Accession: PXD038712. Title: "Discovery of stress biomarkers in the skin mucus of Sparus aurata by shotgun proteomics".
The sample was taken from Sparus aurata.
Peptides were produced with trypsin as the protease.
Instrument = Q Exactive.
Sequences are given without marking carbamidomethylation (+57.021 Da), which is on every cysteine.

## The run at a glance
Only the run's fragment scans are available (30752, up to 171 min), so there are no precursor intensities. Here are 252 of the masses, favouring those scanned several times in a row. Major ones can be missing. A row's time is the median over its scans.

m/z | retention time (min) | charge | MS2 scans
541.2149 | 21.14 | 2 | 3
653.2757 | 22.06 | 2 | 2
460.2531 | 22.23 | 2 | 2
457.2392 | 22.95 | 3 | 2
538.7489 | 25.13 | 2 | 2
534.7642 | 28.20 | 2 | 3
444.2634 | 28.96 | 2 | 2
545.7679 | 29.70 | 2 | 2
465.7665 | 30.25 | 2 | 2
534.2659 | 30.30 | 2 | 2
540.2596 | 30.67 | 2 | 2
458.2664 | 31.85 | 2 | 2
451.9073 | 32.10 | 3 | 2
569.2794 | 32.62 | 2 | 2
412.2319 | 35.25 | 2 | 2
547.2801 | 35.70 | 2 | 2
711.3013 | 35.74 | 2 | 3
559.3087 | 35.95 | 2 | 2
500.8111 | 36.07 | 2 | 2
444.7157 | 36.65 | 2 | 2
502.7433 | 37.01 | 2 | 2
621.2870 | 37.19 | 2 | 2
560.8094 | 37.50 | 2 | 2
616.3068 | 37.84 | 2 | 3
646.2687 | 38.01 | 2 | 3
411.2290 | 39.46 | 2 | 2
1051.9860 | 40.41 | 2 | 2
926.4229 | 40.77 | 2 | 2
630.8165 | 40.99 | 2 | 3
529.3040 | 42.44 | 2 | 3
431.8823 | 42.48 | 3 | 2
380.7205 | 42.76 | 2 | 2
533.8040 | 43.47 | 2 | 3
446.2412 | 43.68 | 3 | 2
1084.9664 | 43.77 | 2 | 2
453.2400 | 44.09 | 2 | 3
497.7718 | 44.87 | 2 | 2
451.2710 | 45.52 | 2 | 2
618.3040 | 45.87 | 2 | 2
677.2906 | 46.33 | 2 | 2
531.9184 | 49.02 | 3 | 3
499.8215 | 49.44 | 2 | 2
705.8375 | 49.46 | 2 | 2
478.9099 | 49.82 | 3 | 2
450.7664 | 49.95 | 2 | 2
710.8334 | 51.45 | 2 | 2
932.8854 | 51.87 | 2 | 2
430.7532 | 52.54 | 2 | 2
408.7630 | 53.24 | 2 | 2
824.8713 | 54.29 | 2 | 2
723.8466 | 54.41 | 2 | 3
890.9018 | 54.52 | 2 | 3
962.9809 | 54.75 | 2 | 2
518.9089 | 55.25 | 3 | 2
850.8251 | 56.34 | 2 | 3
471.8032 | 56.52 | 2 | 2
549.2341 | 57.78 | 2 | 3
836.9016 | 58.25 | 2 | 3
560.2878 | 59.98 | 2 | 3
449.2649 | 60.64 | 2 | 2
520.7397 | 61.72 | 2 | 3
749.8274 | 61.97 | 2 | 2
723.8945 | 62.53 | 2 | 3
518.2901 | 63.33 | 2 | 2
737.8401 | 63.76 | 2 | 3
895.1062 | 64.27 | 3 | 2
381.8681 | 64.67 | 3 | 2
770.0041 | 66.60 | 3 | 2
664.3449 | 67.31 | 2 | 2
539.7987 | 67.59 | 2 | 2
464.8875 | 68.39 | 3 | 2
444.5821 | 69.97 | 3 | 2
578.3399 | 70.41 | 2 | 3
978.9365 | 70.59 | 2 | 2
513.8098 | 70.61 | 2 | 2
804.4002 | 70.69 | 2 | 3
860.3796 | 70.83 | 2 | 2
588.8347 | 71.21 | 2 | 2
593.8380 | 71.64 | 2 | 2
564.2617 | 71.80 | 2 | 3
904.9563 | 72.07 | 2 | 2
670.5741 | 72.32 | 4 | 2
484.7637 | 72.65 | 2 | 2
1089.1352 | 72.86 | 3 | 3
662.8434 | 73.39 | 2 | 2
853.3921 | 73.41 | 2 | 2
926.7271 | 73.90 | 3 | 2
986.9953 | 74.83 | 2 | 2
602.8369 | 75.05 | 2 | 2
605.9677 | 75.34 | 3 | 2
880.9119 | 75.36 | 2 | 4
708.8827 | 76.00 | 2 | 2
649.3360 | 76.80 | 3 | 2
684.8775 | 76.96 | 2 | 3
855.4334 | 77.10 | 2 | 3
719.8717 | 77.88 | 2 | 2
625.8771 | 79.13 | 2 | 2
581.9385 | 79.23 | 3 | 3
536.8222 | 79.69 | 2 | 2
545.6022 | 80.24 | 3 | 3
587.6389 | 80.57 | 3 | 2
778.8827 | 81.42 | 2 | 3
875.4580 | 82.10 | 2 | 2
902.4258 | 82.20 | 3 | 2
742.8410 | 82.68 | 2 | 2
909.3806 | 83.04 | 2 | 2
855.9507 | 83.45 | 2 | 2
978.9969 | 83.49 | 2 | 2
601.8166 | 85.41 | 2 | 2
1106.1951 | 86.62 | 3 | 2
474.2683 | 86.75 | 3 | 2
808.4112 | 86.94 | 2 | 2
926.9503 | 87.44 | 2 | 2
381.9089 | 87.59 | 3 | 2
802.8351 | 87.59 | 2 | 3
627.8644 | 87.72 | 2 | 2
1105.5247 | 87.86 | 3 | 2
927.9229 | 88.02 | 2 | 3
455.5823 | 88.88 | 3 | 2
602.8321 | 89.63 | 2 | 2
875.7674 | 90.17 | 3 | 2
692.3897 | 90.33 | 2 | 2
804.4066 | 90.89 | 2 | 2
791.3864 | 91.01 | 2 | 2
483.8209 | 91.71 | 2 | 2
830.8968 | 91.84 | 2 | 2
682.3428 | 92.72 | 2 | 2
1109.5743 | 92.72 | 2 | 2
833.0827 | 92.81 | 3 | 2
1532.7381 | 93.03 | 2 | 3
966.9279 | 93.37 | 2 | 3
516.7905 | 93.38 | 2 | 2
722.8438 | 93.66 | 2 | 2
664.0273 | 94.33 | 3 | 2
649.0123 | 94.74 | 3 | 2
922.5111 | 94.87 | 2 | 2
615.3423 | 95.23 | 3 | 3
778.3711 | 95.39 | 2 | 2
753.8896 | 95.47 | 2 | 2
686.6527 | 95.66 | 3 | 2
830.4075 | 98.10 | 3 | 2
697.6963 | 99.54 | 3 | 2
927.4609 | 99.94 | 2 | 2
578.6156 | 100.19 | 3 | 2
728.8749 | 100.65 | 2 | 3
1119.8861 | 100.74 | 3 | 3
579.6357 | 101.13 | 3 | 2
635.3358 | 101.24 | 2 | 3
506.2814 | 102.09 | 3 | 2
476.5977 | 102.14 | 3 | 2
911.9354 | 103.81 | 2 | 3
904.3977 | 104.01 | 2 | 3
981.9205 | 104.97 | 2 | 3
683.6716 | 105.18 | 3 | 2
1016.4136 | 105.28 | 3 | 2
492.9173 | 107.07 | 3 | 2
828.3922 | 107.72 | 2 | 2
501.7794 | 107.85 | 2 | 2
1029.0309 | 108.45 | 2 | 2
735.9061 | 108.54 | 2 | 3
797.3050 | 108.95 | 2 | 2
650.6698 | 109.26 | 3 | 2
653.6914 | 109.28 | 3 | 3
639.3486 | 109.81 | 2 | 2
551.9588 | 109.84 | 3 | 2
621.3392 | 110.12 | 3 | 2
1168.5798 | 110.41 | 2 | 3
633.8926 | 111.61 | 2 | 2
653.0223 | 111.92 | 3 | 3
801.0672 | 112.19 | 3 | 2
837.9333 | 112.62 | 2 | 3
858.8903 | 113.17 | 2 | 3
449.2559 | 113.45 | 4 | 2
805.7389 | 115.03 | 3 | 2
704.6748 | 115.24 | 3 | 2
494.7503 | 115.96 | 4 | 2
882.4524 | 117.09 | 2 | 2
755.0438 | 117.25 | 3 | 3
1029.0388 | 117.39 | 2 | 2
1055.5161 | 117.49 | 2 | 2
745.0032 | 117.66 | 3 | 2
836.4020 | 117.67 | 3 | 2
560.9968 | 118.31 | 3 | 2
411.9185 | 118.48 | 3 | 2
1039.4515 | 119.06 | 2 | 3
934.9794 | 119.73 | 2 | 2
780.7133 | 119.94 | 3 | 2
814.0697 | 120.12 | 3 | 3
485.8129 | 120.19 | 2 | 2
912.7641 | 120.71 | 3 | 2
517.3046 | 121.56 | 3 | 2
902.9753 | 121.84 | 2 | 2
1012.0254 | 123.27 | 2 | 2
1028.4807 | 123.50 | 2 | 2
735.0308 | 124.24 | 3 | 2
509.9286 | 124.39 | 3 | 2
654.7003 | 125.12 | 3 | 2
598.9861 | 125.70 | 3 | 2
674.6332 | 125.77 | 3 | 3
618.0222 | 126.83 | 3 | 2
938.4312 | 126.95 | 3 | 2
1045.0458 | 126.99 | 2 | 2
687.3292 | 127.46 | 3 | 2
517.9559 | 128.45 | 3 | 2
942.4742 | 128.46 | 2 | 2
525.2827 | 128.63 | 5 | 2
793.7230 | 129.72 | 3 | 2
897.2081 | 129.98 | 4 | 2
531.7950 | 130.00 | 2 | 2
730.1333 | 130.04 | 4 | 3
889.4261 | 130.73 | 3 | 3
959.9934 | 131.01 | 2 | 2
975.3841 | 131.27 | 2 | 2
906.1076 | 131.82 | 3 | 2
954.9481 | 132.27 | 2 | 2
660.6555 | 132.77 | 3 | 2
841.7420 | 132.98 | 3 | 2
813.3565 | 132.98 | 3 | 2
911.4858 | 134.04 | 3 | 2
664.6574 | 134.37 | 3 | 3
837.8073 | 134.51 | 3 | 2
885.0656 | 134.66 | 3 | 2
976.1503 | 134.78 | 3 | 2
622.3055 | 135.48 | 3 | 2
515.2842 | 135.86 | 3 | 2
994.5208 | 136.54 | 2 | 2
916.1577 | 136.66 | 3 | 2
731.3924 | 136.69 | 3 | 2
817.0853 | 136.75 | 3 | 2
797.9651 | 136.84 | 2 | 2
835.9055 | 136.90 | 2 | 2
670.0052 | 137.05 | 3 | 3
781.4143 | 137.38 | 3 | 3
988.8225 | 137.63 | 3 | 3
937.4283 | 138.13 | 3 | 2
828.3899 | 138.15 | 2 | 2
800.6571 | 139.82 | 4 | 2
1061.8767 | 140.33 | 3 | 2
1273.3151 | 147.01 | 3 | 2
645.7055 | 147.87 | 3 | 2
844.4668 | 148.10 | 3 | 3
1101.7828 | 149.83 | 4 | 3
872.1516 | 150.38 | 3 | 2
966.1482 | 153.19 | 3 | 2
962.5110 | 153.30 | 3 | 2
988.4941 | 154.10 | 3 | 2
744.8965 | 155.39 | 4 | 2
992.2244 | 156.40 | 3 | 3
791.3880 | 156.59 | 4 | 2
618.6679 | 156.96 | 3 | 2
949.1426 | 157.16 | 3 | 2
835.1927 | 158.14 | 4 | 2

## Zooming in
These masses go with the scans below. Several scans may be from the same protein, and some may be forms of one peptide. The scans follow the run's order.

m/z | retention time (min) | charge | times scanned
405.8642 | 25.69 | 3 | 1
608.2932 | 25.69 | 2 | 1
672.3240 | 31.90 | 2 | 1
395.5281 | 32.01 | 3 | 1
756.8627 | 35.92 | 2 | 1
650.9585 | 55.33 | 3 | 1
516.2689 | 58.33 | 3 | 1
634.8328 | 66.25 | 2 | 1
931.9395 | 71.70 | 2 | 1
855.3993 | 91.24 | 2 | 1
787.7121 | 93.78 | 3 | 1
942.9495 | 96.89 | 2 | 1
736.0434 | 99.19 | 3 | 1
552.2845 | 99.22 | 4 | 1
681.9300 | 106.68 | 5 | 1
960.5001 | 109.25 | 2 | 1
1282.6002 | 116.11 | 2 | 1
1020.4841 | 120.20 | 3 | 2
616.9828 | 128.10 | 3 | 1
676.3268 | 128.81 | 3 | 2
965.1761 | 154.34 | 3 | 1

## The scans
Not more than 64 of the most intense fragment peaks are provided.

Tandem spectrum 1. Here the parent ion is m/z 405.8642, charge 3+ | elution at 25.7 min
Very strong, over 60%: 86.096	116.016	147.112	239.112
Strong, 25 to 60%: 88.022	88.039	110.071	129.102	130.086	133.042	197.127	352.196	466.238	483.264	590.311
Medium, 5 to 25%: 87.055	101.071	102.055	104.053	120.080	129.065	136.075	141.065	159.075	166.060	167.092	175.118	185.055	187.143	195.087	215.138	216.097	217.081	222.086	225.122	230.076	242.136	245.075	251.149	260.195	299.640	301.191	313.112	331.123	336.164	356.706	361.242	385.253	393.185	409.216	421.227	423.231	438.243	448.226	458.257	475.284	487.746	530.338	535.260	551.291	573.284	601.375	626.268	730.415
Fragment assignments:
y1 +K 147.112
y2 +L 260.195
y3 +T 361.242
y4 +N 475.284
y5 +D 590.311
b2 +TH 239.112
b3 +L 352.196
b4 +G 409.216
b5 +G 466.238
b6 +C 626.268
y1-H2O 129.102
y1-NH3 130.086
y4-NH3 458.257
y5-NH3 573.284
b5-H2O 448.226
a5 438.243
internal-TL-CO 187.143
internal-TL-H2O 197.127
internal-TL 215.138
internal-NT 216.097
internal-DN 230.076
internal-HL 251.149
internal-DNT-H2O 313.112
internal-DNT 331.123
immonium L/I 86.096
immonium N 87.055
immonium D 88.039
immonium H 110.071
immonium C(cam) 133.042
Candidate sequences:
1. THLGGCDNTLK 99%

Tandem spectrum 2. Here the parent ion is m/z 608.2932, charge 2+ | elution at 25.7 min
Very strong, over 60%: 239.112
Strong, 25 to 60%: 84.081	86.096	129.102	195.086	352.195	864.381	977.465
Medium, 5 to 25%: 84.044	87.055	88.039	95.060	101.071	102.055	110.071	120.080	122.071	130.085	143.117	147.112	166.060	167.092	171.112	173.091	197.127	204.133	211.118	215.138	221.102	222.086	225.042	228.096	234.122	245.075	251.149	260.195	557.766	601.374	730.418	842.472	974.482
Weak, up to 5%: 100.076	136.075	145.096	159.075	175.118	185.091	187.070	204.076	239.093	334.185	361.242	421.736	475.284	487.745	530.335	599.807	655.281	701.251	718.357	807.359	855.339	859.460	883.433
Same neutral mass as scan 1, in a different charge state and at about the same time. Recurring here: that scan's b2, b3, y1, y2, y3 and y4.
Fragment assignments:
y1 +K 147.112
y2 +L 260.195
y3 +T 361.242
y4 +N 475.284
y7 +GCD 807.359
y8 +G 864.381
y9 +L 977.465
y10++ +H 557.766
b2 +TH 239.112
b3 +L 352.195
b8 855.339
y1-H2O 129.102
y1-NH3 130.085
b2-H2O 221.102
b3-H2O 334.185
a2 211.118
internal-LG-CO 143.117
internal-LG 171.112
internal-TL-H2O 197.127
internal-TL 215.138
internal-HL 251.149
immonium K-NH3 84.081
immonium L/I 86.096
immonium N 87.055
immonium D 88.039
immonium H 110.071
Candidate sequences:
1. THLGGCDNTLK 99%

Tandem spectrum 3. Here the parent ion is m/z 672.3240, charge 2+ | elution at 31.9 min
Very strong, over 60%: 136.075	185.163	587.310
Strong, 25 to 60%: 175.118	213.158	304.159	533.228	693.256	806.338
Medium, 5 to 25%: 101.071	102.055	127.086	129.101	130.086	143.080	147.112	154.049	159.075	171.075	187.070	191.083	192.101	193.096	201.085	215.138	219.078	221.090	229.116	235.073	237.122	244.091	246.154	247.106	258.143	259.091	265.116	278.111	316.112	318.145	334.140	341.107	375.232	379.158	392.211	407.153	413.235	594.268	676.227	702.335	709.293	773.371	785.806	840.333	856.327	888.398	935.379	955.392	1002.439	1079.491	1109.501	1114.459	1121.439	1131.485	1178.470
Fragment assignments:
y1 +R 175.118
y3 +TV 375.232
y5 +PD 587.310
y6 +D 702.335
y7 +A 773.371
y8 +D 888.398
y9 +N 1002.439
y10 +E 1131.485
b2 +LV 213.158
y10-NH3 1114.459
a2 185.163
immonium E 102.055
Candidate sequences:
1. LVENDADPDTVR 99%
Probably co-isolated: SM[Oxidation]VAVMDSDSTGK [z=2] - y1 147.112, b2 235.073, b3 334.140, y4 392.211, y6 594.268, y7 709.293, y8 840.333, y11 1109.501

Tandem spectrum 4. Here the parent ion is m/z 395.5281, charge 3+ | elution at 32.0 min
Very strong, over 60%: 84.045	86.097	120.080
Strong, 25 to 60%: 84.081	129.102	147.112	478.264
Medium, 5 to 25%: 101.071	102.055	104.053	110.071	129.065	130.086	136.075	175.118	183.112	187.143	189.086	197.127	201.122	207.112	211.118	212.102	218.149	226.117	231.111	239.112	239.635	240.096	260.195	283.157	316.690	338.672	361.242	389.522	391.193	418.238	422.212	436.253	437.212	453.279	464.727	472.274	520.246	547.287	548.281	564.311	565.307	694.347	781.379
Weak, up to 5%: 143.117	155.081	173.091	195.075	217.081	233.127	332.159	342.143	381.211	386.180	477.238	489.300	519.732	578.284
Fragment assignments:
y1 +K 147.112
y3 +RD 418.238
y4 +F 565.307
y4++ 283.157
y5 +E 694.347
y6 +S 781.379
y6++ 391.193
y7++ +F 464.727
b8++ 519.732
y1-H2O 129.102
y1-NH3 130.086
y4-NH3 548.281
y5-H2O++ 338.672
y8-NH3++ 520.246
b2-H2O 239.112
b2-NH3 240.096
b3-H2O 386.180
a1 101.071
precursor-H2O+++ 389.522
immonium E-H2O 84.045
immonium K-NH3 84.081
immonium E 102.055
immonium F 120.080
Candidate sequences:
1. QQFSEFRDK 99%

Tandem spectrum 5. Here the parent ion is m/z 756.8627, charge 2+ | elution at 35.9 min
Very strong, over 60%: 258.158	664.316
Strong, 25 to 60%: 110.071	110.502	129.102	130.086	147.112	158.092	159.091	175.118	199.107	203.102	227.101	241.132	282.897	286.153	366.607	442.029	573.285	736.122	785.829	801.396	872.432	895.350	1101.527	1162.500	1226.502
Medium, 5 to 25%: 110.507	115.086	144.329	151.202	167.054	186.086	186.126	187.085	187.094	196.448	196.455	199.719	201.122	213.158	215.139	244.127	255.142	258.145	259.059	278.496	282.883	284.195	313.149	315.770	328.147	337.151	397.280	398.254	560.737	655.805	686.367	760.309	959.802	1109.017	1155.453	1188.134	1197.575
Fragment assignments:
y1 +K 147.112
y5 573.285
y6 +L 686.367
y7 +D 801.396
y8 +A 872.432
y10 +TQ 1101.527
y12++ +PE 664.316
b2 +NA 186.086
y1-H2O 129.102
y1-NH3 130.086
y2-H2O 258.145
y12-NH3++ 655.805
a2 158.092
a3 255.142
internal-PET 328.147
Candidate sequences:
1. NAPETQADLPEAEK 99%

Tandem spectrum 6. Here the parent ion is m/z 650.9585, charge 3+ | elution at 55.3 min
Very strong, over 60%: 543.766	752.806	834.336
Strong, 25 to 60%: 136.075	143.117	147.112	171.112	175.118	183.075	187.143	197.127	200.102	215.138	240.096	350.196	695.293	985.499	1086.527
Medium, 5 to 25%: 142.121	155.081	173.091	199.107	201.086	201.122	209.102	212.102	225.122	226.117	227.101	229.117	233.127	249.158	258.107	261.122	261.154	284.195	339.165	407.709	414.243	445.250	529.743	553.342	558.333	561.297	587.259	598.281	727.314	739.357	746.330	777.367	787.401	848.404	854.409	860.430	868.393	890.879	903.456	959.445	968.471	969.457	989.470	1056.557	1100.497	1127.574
Fragment assignments:
y1 +R 175.118
y4 +PAA 414.243
y6++ +ER 350.196
y7++ +D 407.709
y9++ +ED 529.743
y10++ +D 587.259
y12++ +SE 695.293
y13++ +D 752.806
y14++ +Y 834.336
y15++ +L 890.879
b2 +GL 171.112
b3 +L 284.195
a2 143.117
immonium Y 136.075
Candidate sequences:
1. GLLYDSEDEDDERPAAR 99%

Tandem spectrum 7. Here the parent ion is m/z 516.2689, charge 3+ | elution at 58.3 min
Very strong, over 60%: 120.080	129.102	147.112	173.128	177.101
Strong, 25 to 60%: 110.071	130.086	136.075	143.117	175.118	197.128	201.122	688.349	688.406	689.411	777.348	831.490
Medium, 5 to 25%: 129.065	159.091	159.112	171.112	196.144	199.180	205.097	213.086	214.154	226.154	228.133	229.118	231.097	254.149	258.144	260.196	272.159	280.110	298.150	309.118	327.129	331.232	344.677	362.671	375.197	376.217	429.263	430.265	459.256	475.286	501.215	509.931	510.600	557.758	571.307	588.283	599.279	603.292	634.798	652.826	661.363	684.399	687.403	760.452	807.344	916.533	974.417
Fragment assignments:
y1 +K 147.112
y2 +I 260.196
y3 +A 331.232
y10++ 603.292
y11++ +V 652.826
y1-H2O 129.102
y1-NH3 130.086
b10-H2O++ 599.279
b11-H2O++ 634.798
a2 214.154
precursor-H2O+++ 509.931
Candidate sequences:
1. QIVMERDEVDAIK as its M+1 isotope 75%
2. another sequence or form 25%

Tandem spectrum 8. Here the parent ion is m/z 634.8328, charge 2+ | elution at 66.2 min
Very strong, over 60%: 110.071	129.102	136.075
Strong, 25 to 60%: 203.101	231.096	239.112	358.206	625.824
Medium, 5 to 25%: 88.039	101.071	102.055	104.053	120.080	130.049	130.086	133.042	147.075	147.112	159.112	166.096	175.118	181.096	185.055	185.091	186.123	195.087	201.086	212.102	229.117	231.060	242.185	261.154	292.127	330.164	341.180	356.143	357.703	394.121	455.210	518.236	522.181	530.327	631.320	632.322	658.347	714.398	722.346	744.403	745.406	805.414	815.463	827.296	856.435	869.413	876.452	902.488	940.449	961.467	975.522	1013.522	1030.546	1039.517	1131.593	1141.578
Fragment assignments:
y1 +R 175.118
y4 +LLE 530.327
y7 +GLD 815.463
y8 +S 902.488
y9 +Q 1030.546
y10 +T 1131.593
b2 +HT 239.112
y9-NH3 1013.522
precursor-H2O++ 625.824
immonium D 88.039
immonium Q 101.071
immonium E 102.055
immonium H 110.071
Candidate sequences:
1. HTQSGLDLLER 99%
Probably co-isolated: DDYQLICPNK [z=2] - y1 147.112, b2 231.060, y2 261.154, y3 358.206, b3 394.121, y4 518.236, b4 522.181, y5 631.320, y6 744.403

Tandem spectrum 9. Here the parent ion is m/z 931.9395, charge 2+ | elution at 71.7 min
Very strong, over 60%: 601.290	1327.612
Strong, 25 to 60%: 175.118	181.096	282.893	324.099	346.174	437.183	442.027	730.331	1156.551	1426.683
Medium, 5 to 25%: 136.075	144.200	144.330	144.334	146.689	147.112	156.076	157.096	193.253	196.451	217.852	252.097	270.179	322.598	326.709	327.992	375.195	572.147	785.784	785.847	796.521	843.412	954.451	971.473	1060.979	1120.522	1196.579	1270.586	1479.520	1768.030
Fragment assignments:
y1 +R 175.118
y3 +AE 375.195
y5 +PE 601.290
y6 +E 730.331
y7 +I 843.412
y8 +Q 971.473
y10 +GQ 1156.551
y11 +N 1270.586
y12 +G 1327.612
y13 +V 1426.683
b2 +YC 324.099
b3 +L 437.183
y8-NH3 954.451
internal-VG 157.096
internal-LVG 270.179
immonium Y 136.075
Candidate sequences:
1. YCLVGNGQQIEPEAER 99%

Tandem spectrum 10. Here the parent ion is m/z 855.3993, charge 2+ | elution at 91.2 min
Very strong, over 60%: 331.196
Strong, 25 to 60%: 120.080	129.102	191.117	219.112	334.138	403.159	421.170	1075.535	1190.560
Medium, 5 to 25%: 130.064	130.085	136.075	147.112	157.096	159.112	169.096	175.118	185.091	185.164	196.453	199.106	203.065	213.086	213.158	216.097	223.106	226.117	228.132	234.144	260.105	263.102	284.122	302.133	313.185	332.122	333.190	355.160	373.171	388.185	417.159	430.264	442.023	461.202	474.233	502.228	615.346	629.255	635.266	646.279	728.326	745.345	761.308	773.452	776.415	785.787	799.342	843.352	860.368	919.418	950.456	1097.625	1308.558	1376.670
Fragment assignments:
y1 +K 147.112
y2 +S 234.144
y3 +P 331.196
y4 +V 430.264
y6 +NA 615.346
y10 1075.535
y11 +D 1190.560
y13 +SV 1376.670
b2 +AF 219.112
b3 +D 334.138
b4 +S 421.170
b6 +VD 635.266
y1-H2O 129.102
y1-NH3 130.085
y3-H2O 313.185
b4-H2O 403.159
b5-H2O 502.228
a2 191.117
internal-PS-CO 157.096
internal-PS 185.091
internal-PT 199.106
internal-DS 203.065
internal-DP 213.086
internal-FD 263.102
internal-DSV-H2O 284.122
internal-DSV 302.133
internal-DSVD 417.159
internal-DPTF 461.202
internal-PTFDNA 646.279
immonium F 120.080
Candidate sequences:
1. AFDSVDPTFDNAVPSK 90%

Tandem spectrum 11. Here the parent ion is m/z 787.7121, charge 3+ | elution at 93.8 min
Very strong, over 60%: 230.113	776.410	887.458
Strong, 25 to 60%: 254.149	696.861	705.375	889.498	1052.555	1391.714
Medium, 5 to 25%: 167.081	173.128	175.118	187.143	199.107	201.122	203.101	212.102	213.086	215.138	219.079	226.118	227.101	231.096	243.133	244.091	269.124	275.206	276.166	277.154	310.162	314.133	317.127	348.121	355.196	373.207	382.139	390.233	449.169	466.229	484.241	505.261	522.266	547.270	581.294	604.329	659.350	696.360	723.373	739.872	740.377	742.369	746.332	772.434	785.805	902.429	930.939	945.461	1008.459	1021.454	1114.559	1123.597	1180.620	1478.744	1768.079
Fragment assignments:
y2 +KK 275.206
y3 +D 390.233
y4 +D 505.261
y5 +V 604.329
y6 +T 705.375
y7 +A 776.410
y8 +L 889.498
y9 +Y 1052.555
y10 +A 1123.597
y11 +G 1180.620
y13 +PN 1391.714
y13++ 696.360
y14 +S 1478.744
y14++ 739.872
b4 373.207
b3-H2O 254.149
b4-H2O 355.196
b5-H2O 484.241
internal-PNG 269.124
internal-EM[Oxidation]A 348.121
internal-M[Oxidation]AY 382.139
internal-TEM[Oxidation]A 449.169
y13++ M+1 696.861
y14++ M+1 740.377
Candidate sequences:
1. GTITEM[Oxidation]AYSPNGAYLATVDDKK 99%

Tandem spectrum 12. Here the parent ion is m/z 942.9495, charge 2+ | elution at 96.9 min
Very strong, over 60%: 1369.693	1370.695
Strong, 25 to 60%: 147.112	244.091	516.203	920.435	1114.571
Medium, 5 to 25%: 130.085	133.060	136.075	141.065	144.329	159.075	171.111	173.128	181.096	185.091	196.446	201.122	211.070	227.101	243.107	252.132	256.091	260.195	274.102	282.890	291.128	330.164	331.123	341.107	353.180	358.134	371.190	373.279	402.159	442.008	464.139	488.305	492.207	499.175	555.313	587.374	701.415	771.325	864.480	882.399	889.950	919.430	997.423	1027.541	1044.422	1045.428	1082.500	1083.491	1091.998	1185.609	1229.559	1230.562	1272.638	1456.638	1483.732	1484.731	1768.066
Fragment assignments:
y1 +K 147.112
y2 +L 260.195
y3 +I 373.279
y4 +D 488.305
y5 +V 587.374
y6 +N 701.415
y7 +Y 864.480
y8 +Y 1027.541
y9 +S 1114.571
y10 +A 1185.609
y11 +S 1272.638
y12 +P 1369.693
y13 +N 1483.732
b2 +AS 159.075
b3 +D 274.102
b4 +Q 402.159
b5 +N 516.203
b8 +PSA 771.325
y1-NH3 130.085
b2-H2O 141.065
b3-H2O 256.091
b5-NH3 499.175
internal-PS 185.091
internal-QN 243.107
internal-DQ 244.091
internal-SDQ 331.123
internal-DQN 358.134
internal-YNVD 492.207
immonium Y 136.075
y12 M+1 1370.695
y13 M+1 1484.731
Candidate sequences:
1. ASDQNPSASYYNVDILK 99%
Probably co-isolated: AIPTATVFYPSDGVSTEK [z=2] - b6 555.313, y9 919.430, y10 1082.500, y11 1229.559

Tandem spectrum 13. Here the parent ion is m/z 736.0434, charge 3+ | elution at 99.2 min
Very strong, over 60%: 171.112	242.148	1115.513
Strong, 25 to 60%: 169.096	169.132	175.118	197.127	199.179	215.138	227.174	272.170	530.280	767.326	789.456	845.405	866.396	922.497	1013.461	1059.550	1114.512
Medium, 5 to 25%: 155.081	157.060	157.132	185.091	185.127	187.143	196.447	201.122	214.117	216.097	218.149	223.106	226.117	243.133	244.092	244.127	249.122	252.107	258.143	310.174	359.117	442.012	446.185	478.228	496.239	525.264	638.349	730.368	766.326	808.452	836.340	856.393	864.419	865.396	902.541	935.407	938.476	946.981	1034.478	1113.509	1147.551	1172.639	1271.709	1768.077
Fragment assignments:
y2 +YK 310.174
y4 +TN 525.264
y5 +I 638.349
y7 +GI 808.452
y8 +N 922.497
y9 +H 1059.550
y9++ 530.280
y10 +I 1172.639
y11 +V 1271.709
y16++ 938.476
b4 446.185
b7 +NEF 836.340
b8 +V 935.407
b9 +V 1034.478
b10 +I 1147.551
precursor-NH3+++ 730.368
internal-DNE 359.117
Candidate sequences:
1. SDKDNEFVVIHNGIITNYK 99%

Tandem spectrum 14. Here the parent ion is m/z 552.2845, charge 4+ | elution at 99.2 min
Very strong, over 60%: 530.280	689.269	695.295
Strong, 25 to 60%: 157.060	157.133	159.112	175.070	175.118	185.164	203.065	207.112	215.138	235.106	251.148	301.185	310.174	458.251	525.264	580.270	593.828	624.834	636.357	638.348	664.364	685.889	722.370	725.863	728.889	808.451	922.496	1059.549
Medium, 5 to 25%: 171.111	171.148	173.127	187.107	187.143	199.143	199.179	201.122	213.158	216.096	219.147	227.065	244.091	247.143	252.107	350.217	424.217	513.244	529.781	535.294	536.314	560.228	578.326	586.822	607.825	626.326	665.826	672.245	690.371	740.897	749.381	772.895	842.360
The same neutral mass as scan 13, in a different charge state and at about the same time. The peaks in common include scan 13's y2, y4, y5, y7, y8, y9 and y9++.
Fragment assignments:
y2 +YK 310.174
y3 +N 424.217
y4 +T 525.264
y5 +I 638.348
y7 +GI 808.451
y8 +N 922.496
y9 +H 1059.549
y9++ 530.280
y10++ +I 586.822
y11++ +V 636.357
y12++ +V 685.889
b2 +SD 203.065
b5 +KDN 560.228
b6 +E 689.269
b6-NH3 672.245
a2 175.070
internal-VIH 350.217
Candidate sequences:
1. SDKDNEFVVIHNGIITNYK 99%

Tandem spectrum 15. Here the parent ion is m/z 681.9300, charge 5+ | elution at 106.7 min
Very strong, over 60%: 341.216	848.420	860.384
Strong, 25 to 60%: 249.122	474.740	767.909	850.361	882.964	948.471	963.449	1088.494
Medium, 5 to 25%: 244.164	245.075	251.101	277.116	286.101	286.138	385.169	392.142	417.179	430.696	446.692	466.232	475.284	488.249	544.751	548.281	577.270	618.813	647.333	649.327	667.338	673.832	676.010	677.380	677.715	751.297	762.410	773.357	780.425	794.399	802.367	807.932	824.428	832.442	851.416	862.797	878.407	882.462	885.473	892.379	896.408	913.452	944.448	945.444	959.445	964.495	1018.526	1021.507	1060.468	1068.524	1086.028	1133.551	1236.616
Fragment assignments:
y2 +PK 244.164
y3 +P 341.216
y10 1068.524
y12 +PA 1236.616
y12++ 618.813
y15++ +GIK 767.909
y17++ +TQ 882.462
y19++ +DY 1021.507
y20++ +E 1086.028
b5 577.270
b8 +PAD 860.384
b8++ 430.696
b9 +V 959.445
b10 +E 1088.494
b10++ 544.751
internal-ADV 286.138
internal-FED 392.142
y17++ M+1 882.964
Candidate sequences:
1. SGFERPADVEFEDYTQGIKPATSDSSLHPPK 90%
Probably co-isolated: IDHSLTIVDTPGFGDTGGIK [z=3] - y5 475.284, y7 647.333, b6 667.338, b7 780.425, y8 794.399, y9 851.416, y10 948.471

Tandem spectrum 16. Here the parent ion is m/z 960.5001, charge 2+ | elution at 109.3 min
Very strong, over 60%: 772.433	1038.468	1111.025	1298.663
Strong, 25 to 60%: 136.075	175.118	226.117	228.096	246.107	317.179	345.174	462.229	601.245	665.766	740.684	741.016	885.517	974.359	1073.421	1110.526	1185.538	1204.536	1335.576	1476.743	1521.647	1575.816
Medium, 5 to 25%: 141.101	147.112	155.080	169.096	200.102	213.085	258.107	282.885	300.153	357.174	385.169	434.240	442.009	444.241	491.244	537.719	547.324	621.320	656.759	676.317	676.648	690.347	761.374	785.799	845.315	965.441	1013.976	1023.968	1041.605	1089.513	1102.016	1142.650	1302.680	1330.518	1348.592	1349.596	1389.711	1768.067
Fragment assignments:
y1 +K 147.112
y4 +GMV 434.240
y5 +L 547.324
y7 +PQ 772.433
y8 +L 885.517
y10 +GV 1041.605
y11 +T 1142.650
y12 +C 1302.680
y13 +S 1389.711
y14 +S 1476.743
y15 +V 1575.816
b3 +TSG 246.107
b4 +V 345.174
b5 +V 444.241
b3-H2O 228.096
a4 317.179
Candidate sequences:
1. TSGVVSSCTGVLPQLGMVK 99%
Probably co-isolated: EAAQWMDEAQALDTADR [z=2] - y1 175.118, y4 462.229, y7 761.374, y10 1089.513, y11 1204.536, y12 1335.576, y13 1521.647

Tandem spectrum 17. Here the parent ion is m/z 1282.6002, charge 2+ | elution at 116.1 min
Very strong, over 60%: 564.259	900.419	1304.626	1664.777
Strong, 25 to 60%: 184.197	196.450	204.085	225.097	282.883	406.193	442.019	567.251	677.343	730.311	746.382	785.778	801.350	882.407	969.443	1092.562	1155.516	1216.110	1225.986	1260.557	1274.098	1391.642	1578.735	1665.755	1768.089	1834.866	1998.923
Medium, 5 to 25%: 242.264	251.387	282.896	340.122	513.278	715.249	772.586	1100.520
Fragment assignments:
y4 406.193
y6 +SA 564.259
y7 +I 677.343
y11 1092.562
y13 +PD 1304.626
y14 +S 1391.642
y16 +SW 1664.777
y18 +AV 1834.866
b2 +SH 225.097
b3 +N[Deamidated] 340.122
b6 +GGI 567.251
b7 +Y 730.311
b8 +A 801.350
b9 +V 900.419
b12 +SWS 1260.557
b9-H2O 882.407
b10-H2O 969.443
b11-H2O 1155.516
precursor-NH3++ 1274.098
Candidate sequences:
1. SHN[Deamidated]GGIYAVSWSPDSSQLISASGDK 98%

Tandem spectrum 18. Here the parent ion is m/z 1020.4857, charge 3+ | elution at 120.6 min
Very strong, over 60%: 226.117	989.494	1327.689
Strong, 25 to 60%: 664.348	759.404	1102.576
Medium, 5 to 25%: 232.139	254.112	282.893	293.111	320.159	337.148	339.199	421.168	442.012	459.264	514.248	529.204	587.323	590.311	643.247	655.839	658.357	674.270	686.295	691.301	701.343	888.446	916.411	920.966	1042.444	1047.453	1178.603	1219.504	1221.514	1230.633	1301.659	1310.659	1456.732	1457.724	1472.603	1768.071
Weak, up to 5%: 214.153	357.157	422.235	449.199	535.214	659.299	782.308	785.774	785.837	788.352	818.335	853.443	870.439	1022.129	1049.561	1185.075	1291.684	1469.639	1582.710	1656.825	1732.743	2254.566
Fragment assignments:
y2 +GR 232.139
y4 +NI 459.264
y5 +Q 587.323
y6 +A 658.357
y7 +T 759.404
y8 +E 888.446
y9 +T 989.494
y10 +I 1102.576
y11 +Q 1230.633
y12 +P 1327.689
y12++ 664.348
y13 +E 1456.732
y17++ 920.966
y22++ 1185.075
b3 +GVY 320.159
b4 +E 449.199
b6 +QN 691.301
b7 +P 788.352
b8 +Q 916.411
b9 +M 1047.453
b11 +GD 1219.504
b16 1732.743
y8-H2O 870.439
y12-NH3 1310.659
y12-NH3++ 655.839
b6-NH3 674.270
b14-H2O 1472.603
internal-PQ 226.117
internal-YE 293.111
internal-PQI 339.199
internal-PQM 357.157
internal-YEQ 421.168
internal-PSSLE 514.248
internal-PQMGD 529.204
internal-YEQN 535.214
y13 M+1 1457.724
Candidate sequences:
1. GVYEQNPQMGDPSSLEPQITETAQNIGR 99%

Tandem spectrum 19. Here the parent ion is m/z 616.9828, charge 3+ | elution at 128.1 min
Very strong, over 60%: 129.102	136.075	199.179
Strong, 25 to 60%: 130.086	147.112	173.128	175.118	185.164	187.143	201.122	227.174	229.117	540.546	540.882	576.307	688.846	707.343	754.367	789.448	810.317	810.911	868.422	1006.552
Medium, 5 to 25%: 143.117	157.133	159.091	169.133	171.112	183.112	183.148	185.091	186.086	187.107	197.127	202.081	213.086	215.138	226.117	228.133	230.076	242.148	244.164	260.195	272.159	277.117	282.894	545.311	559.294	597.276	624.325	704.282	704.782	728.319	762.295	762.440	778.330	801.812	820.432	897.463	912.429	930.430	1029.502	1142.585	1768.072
Fragment assignments:
y1 +R 175.118
y5 576.307
y6 +M 707.343
y7 +L 820.432
y11++ 624.325
y12++ +E 688.846
y13++ +M 754.367
y14++ +I 810.911
y15++ +D 868.422
b2 +LD 229.117
b8 930.430
b9 +V 1029.502
b10 +L 1142.585
b8-H2O 912.429
a2 201.122
Candidate sequences:
1. LDIMEGRDVLMSLNSR 99%

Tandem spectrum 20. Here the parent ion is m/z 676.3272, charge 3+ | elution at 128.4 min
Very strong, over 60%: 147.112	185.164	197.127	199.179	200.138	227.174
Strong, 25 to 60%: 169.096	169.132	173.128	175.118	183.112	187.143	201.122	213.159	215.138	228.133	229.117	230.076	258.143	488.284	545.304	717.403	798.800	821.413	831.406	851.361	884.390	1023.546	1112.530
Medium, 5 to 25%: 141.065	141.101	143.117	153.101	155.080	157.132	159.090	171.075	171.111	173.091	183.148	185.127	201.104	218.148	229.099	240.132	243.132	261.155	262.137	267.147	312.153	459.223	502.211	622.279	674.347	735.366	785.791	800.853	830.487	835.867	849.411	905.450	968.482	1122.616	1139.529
Fragment assignments:
y1 +K 147.112
y4 +PPF 488.284
y5 +G 545.304
y6 +E 674.347
y7 +F 821.413
y8 +F 968.482
y10 +GS 1112.530
b2 +IV 213.159
a2 185.164
Candidate sequences:
1. IVVGSDDQTGSFFEGPPFK 90%

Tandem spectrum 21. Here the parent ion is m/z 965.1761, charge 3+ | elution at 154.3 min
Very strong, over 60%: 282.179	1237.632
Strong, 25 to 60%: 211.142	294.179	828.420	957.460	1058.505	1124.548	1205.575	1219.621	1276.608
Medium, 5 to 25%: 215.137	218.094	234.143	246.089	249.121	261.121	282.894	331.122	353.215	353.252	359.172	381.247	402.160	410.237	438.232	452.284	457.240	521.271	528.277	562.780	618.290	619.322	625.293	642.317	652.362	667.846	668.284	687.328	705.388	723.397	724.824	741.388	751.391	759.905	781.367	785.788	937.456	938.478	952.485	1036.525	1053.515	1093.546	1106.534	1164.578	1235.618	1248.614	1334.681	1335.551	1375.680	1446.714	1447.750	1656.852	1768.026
Fragment assignments:
y2 +FK 294.179
y3 +Y 457.240
y4 +A 528.277
y5 +N 642.317
y6 +V 741.388
y7 +S 828.420
y8 +E 957.460
y9 +T 1058.505
y10 +F 1205.575
y11 +A 1276.608
y12 +V 1375.680
y13 +A 1446.714
y15 +PI 1656.852
b5 438.232
b7 +TL 652.362
b8 +A 723.397
b10 +SQ 938.478
b11 +D 1053.515
b12 +A 1124.548
b13 +L 1237.632
b14 +P 1334.681
y5-NH3 625.293
b6-H2O 521.271
b8-H2O 705.388
b12-H2O 1106.534
b13-H2O 1219.621
a5 410.237
internal-LP 211.142
internal-TL 215.137
internal-FT 249.121
internal-ALP 282.179
internal-SQD 331.122
internal-PIAV 381.247
internal-ASQD 402.160
internal-PIAVA 452.284
Candidate sequences:
1. GPSPVTLASQDALPIAVAFTESVNAYFK 90%

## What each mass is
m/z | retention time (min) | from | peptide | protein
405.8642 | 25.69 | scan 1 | THLGGCDNTLK | TXNRD3
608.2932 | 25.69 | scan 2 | THLGGCDNTLK | TXNRD3
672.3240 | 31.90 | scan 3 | LVENDADPDTVR | CRNKL1
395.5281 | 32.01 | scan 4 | QQFSEFRDK | CALU
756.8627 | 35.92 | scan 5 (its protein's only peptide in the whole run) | NAPETQADLPEAEK | ZFYVE26 (rests on one peptide)
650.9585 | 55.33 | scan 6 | GLLYDSEDEDDERPAAR | MCM2
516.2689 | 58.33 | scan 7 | QIVMERDEVDAIK as its M+1 isotope (uncertain) | -
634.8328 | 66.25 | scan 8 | HTQSGLDLLER | TRIP10
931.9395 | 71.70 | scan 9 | YCLVGNGQQIEPEAER | EIF2B3
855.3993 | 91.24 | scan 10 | AFDSVDPTFDNAVPSK | DNAJC2
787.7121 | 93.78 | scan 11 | GTITEM[Oxidation]AYSPNGAYLATVDDKK | WDR1
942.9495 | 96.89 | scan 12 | ASDQNPSASYYNVDILK | FCHO2
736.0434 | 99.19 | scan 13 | SDKDNEFVVIHNGIITNYK | GFPT2
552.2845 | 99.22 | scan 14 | SDKDNEFVVIHNGIITNYK | GFPT2
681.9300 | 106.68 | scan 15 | SGFERPADVEFEDYTQGIKPATSDSSLHPPK | TRIP10
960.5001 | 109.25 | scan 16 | TSGVVSSCTGVLPQLGMVK | MCM2
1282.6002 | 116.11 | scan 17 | SHN[Deamidated]GGIYAVSWSPDSSQLISASGDK | WDR1
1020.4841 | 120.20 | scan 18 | GVYEQNPQMGDPSSLEPQITETAQNIGR | TRIP10
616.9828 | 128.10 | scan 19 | LDIMEGRDVLMSLNSR | GANAB
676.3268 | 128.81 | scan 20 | IVVGSDDQTGSFFEGPPFK | WDR1
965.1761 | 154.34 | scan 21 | GPSPVTLASQDALPIAVAFTESVNAYFK | FCHO2

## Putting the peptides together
- Scans 6 and 16: 2 peptides of DNA replication licensing factor MCM2 (MCM2, A0A671WCC9). These scans cover residues 121-137 and 298-316 of its 890 residues.
- Scans 8, 15 and 18: 3 peptides of Thyroid hormone receptor interactor 10 (TRIP10, A0A671U1B5). These scans cover residues 17-27, 273-303 and 367-394 of its 514 residues.
- Scans 11, 17 and 20: 3 peptides of WD repeat domain 1 (WDR1, A0A671UFW9). These scans cover residues 161-179, 231-255 and 490-511 of its 602 residues.
- Scans 12 and 21: 2 peptides of F-BAR domain only protein 2 (FCHO2, A0A671W295). These scans cover residues 760-787 and 871-887 of its 1039 residues.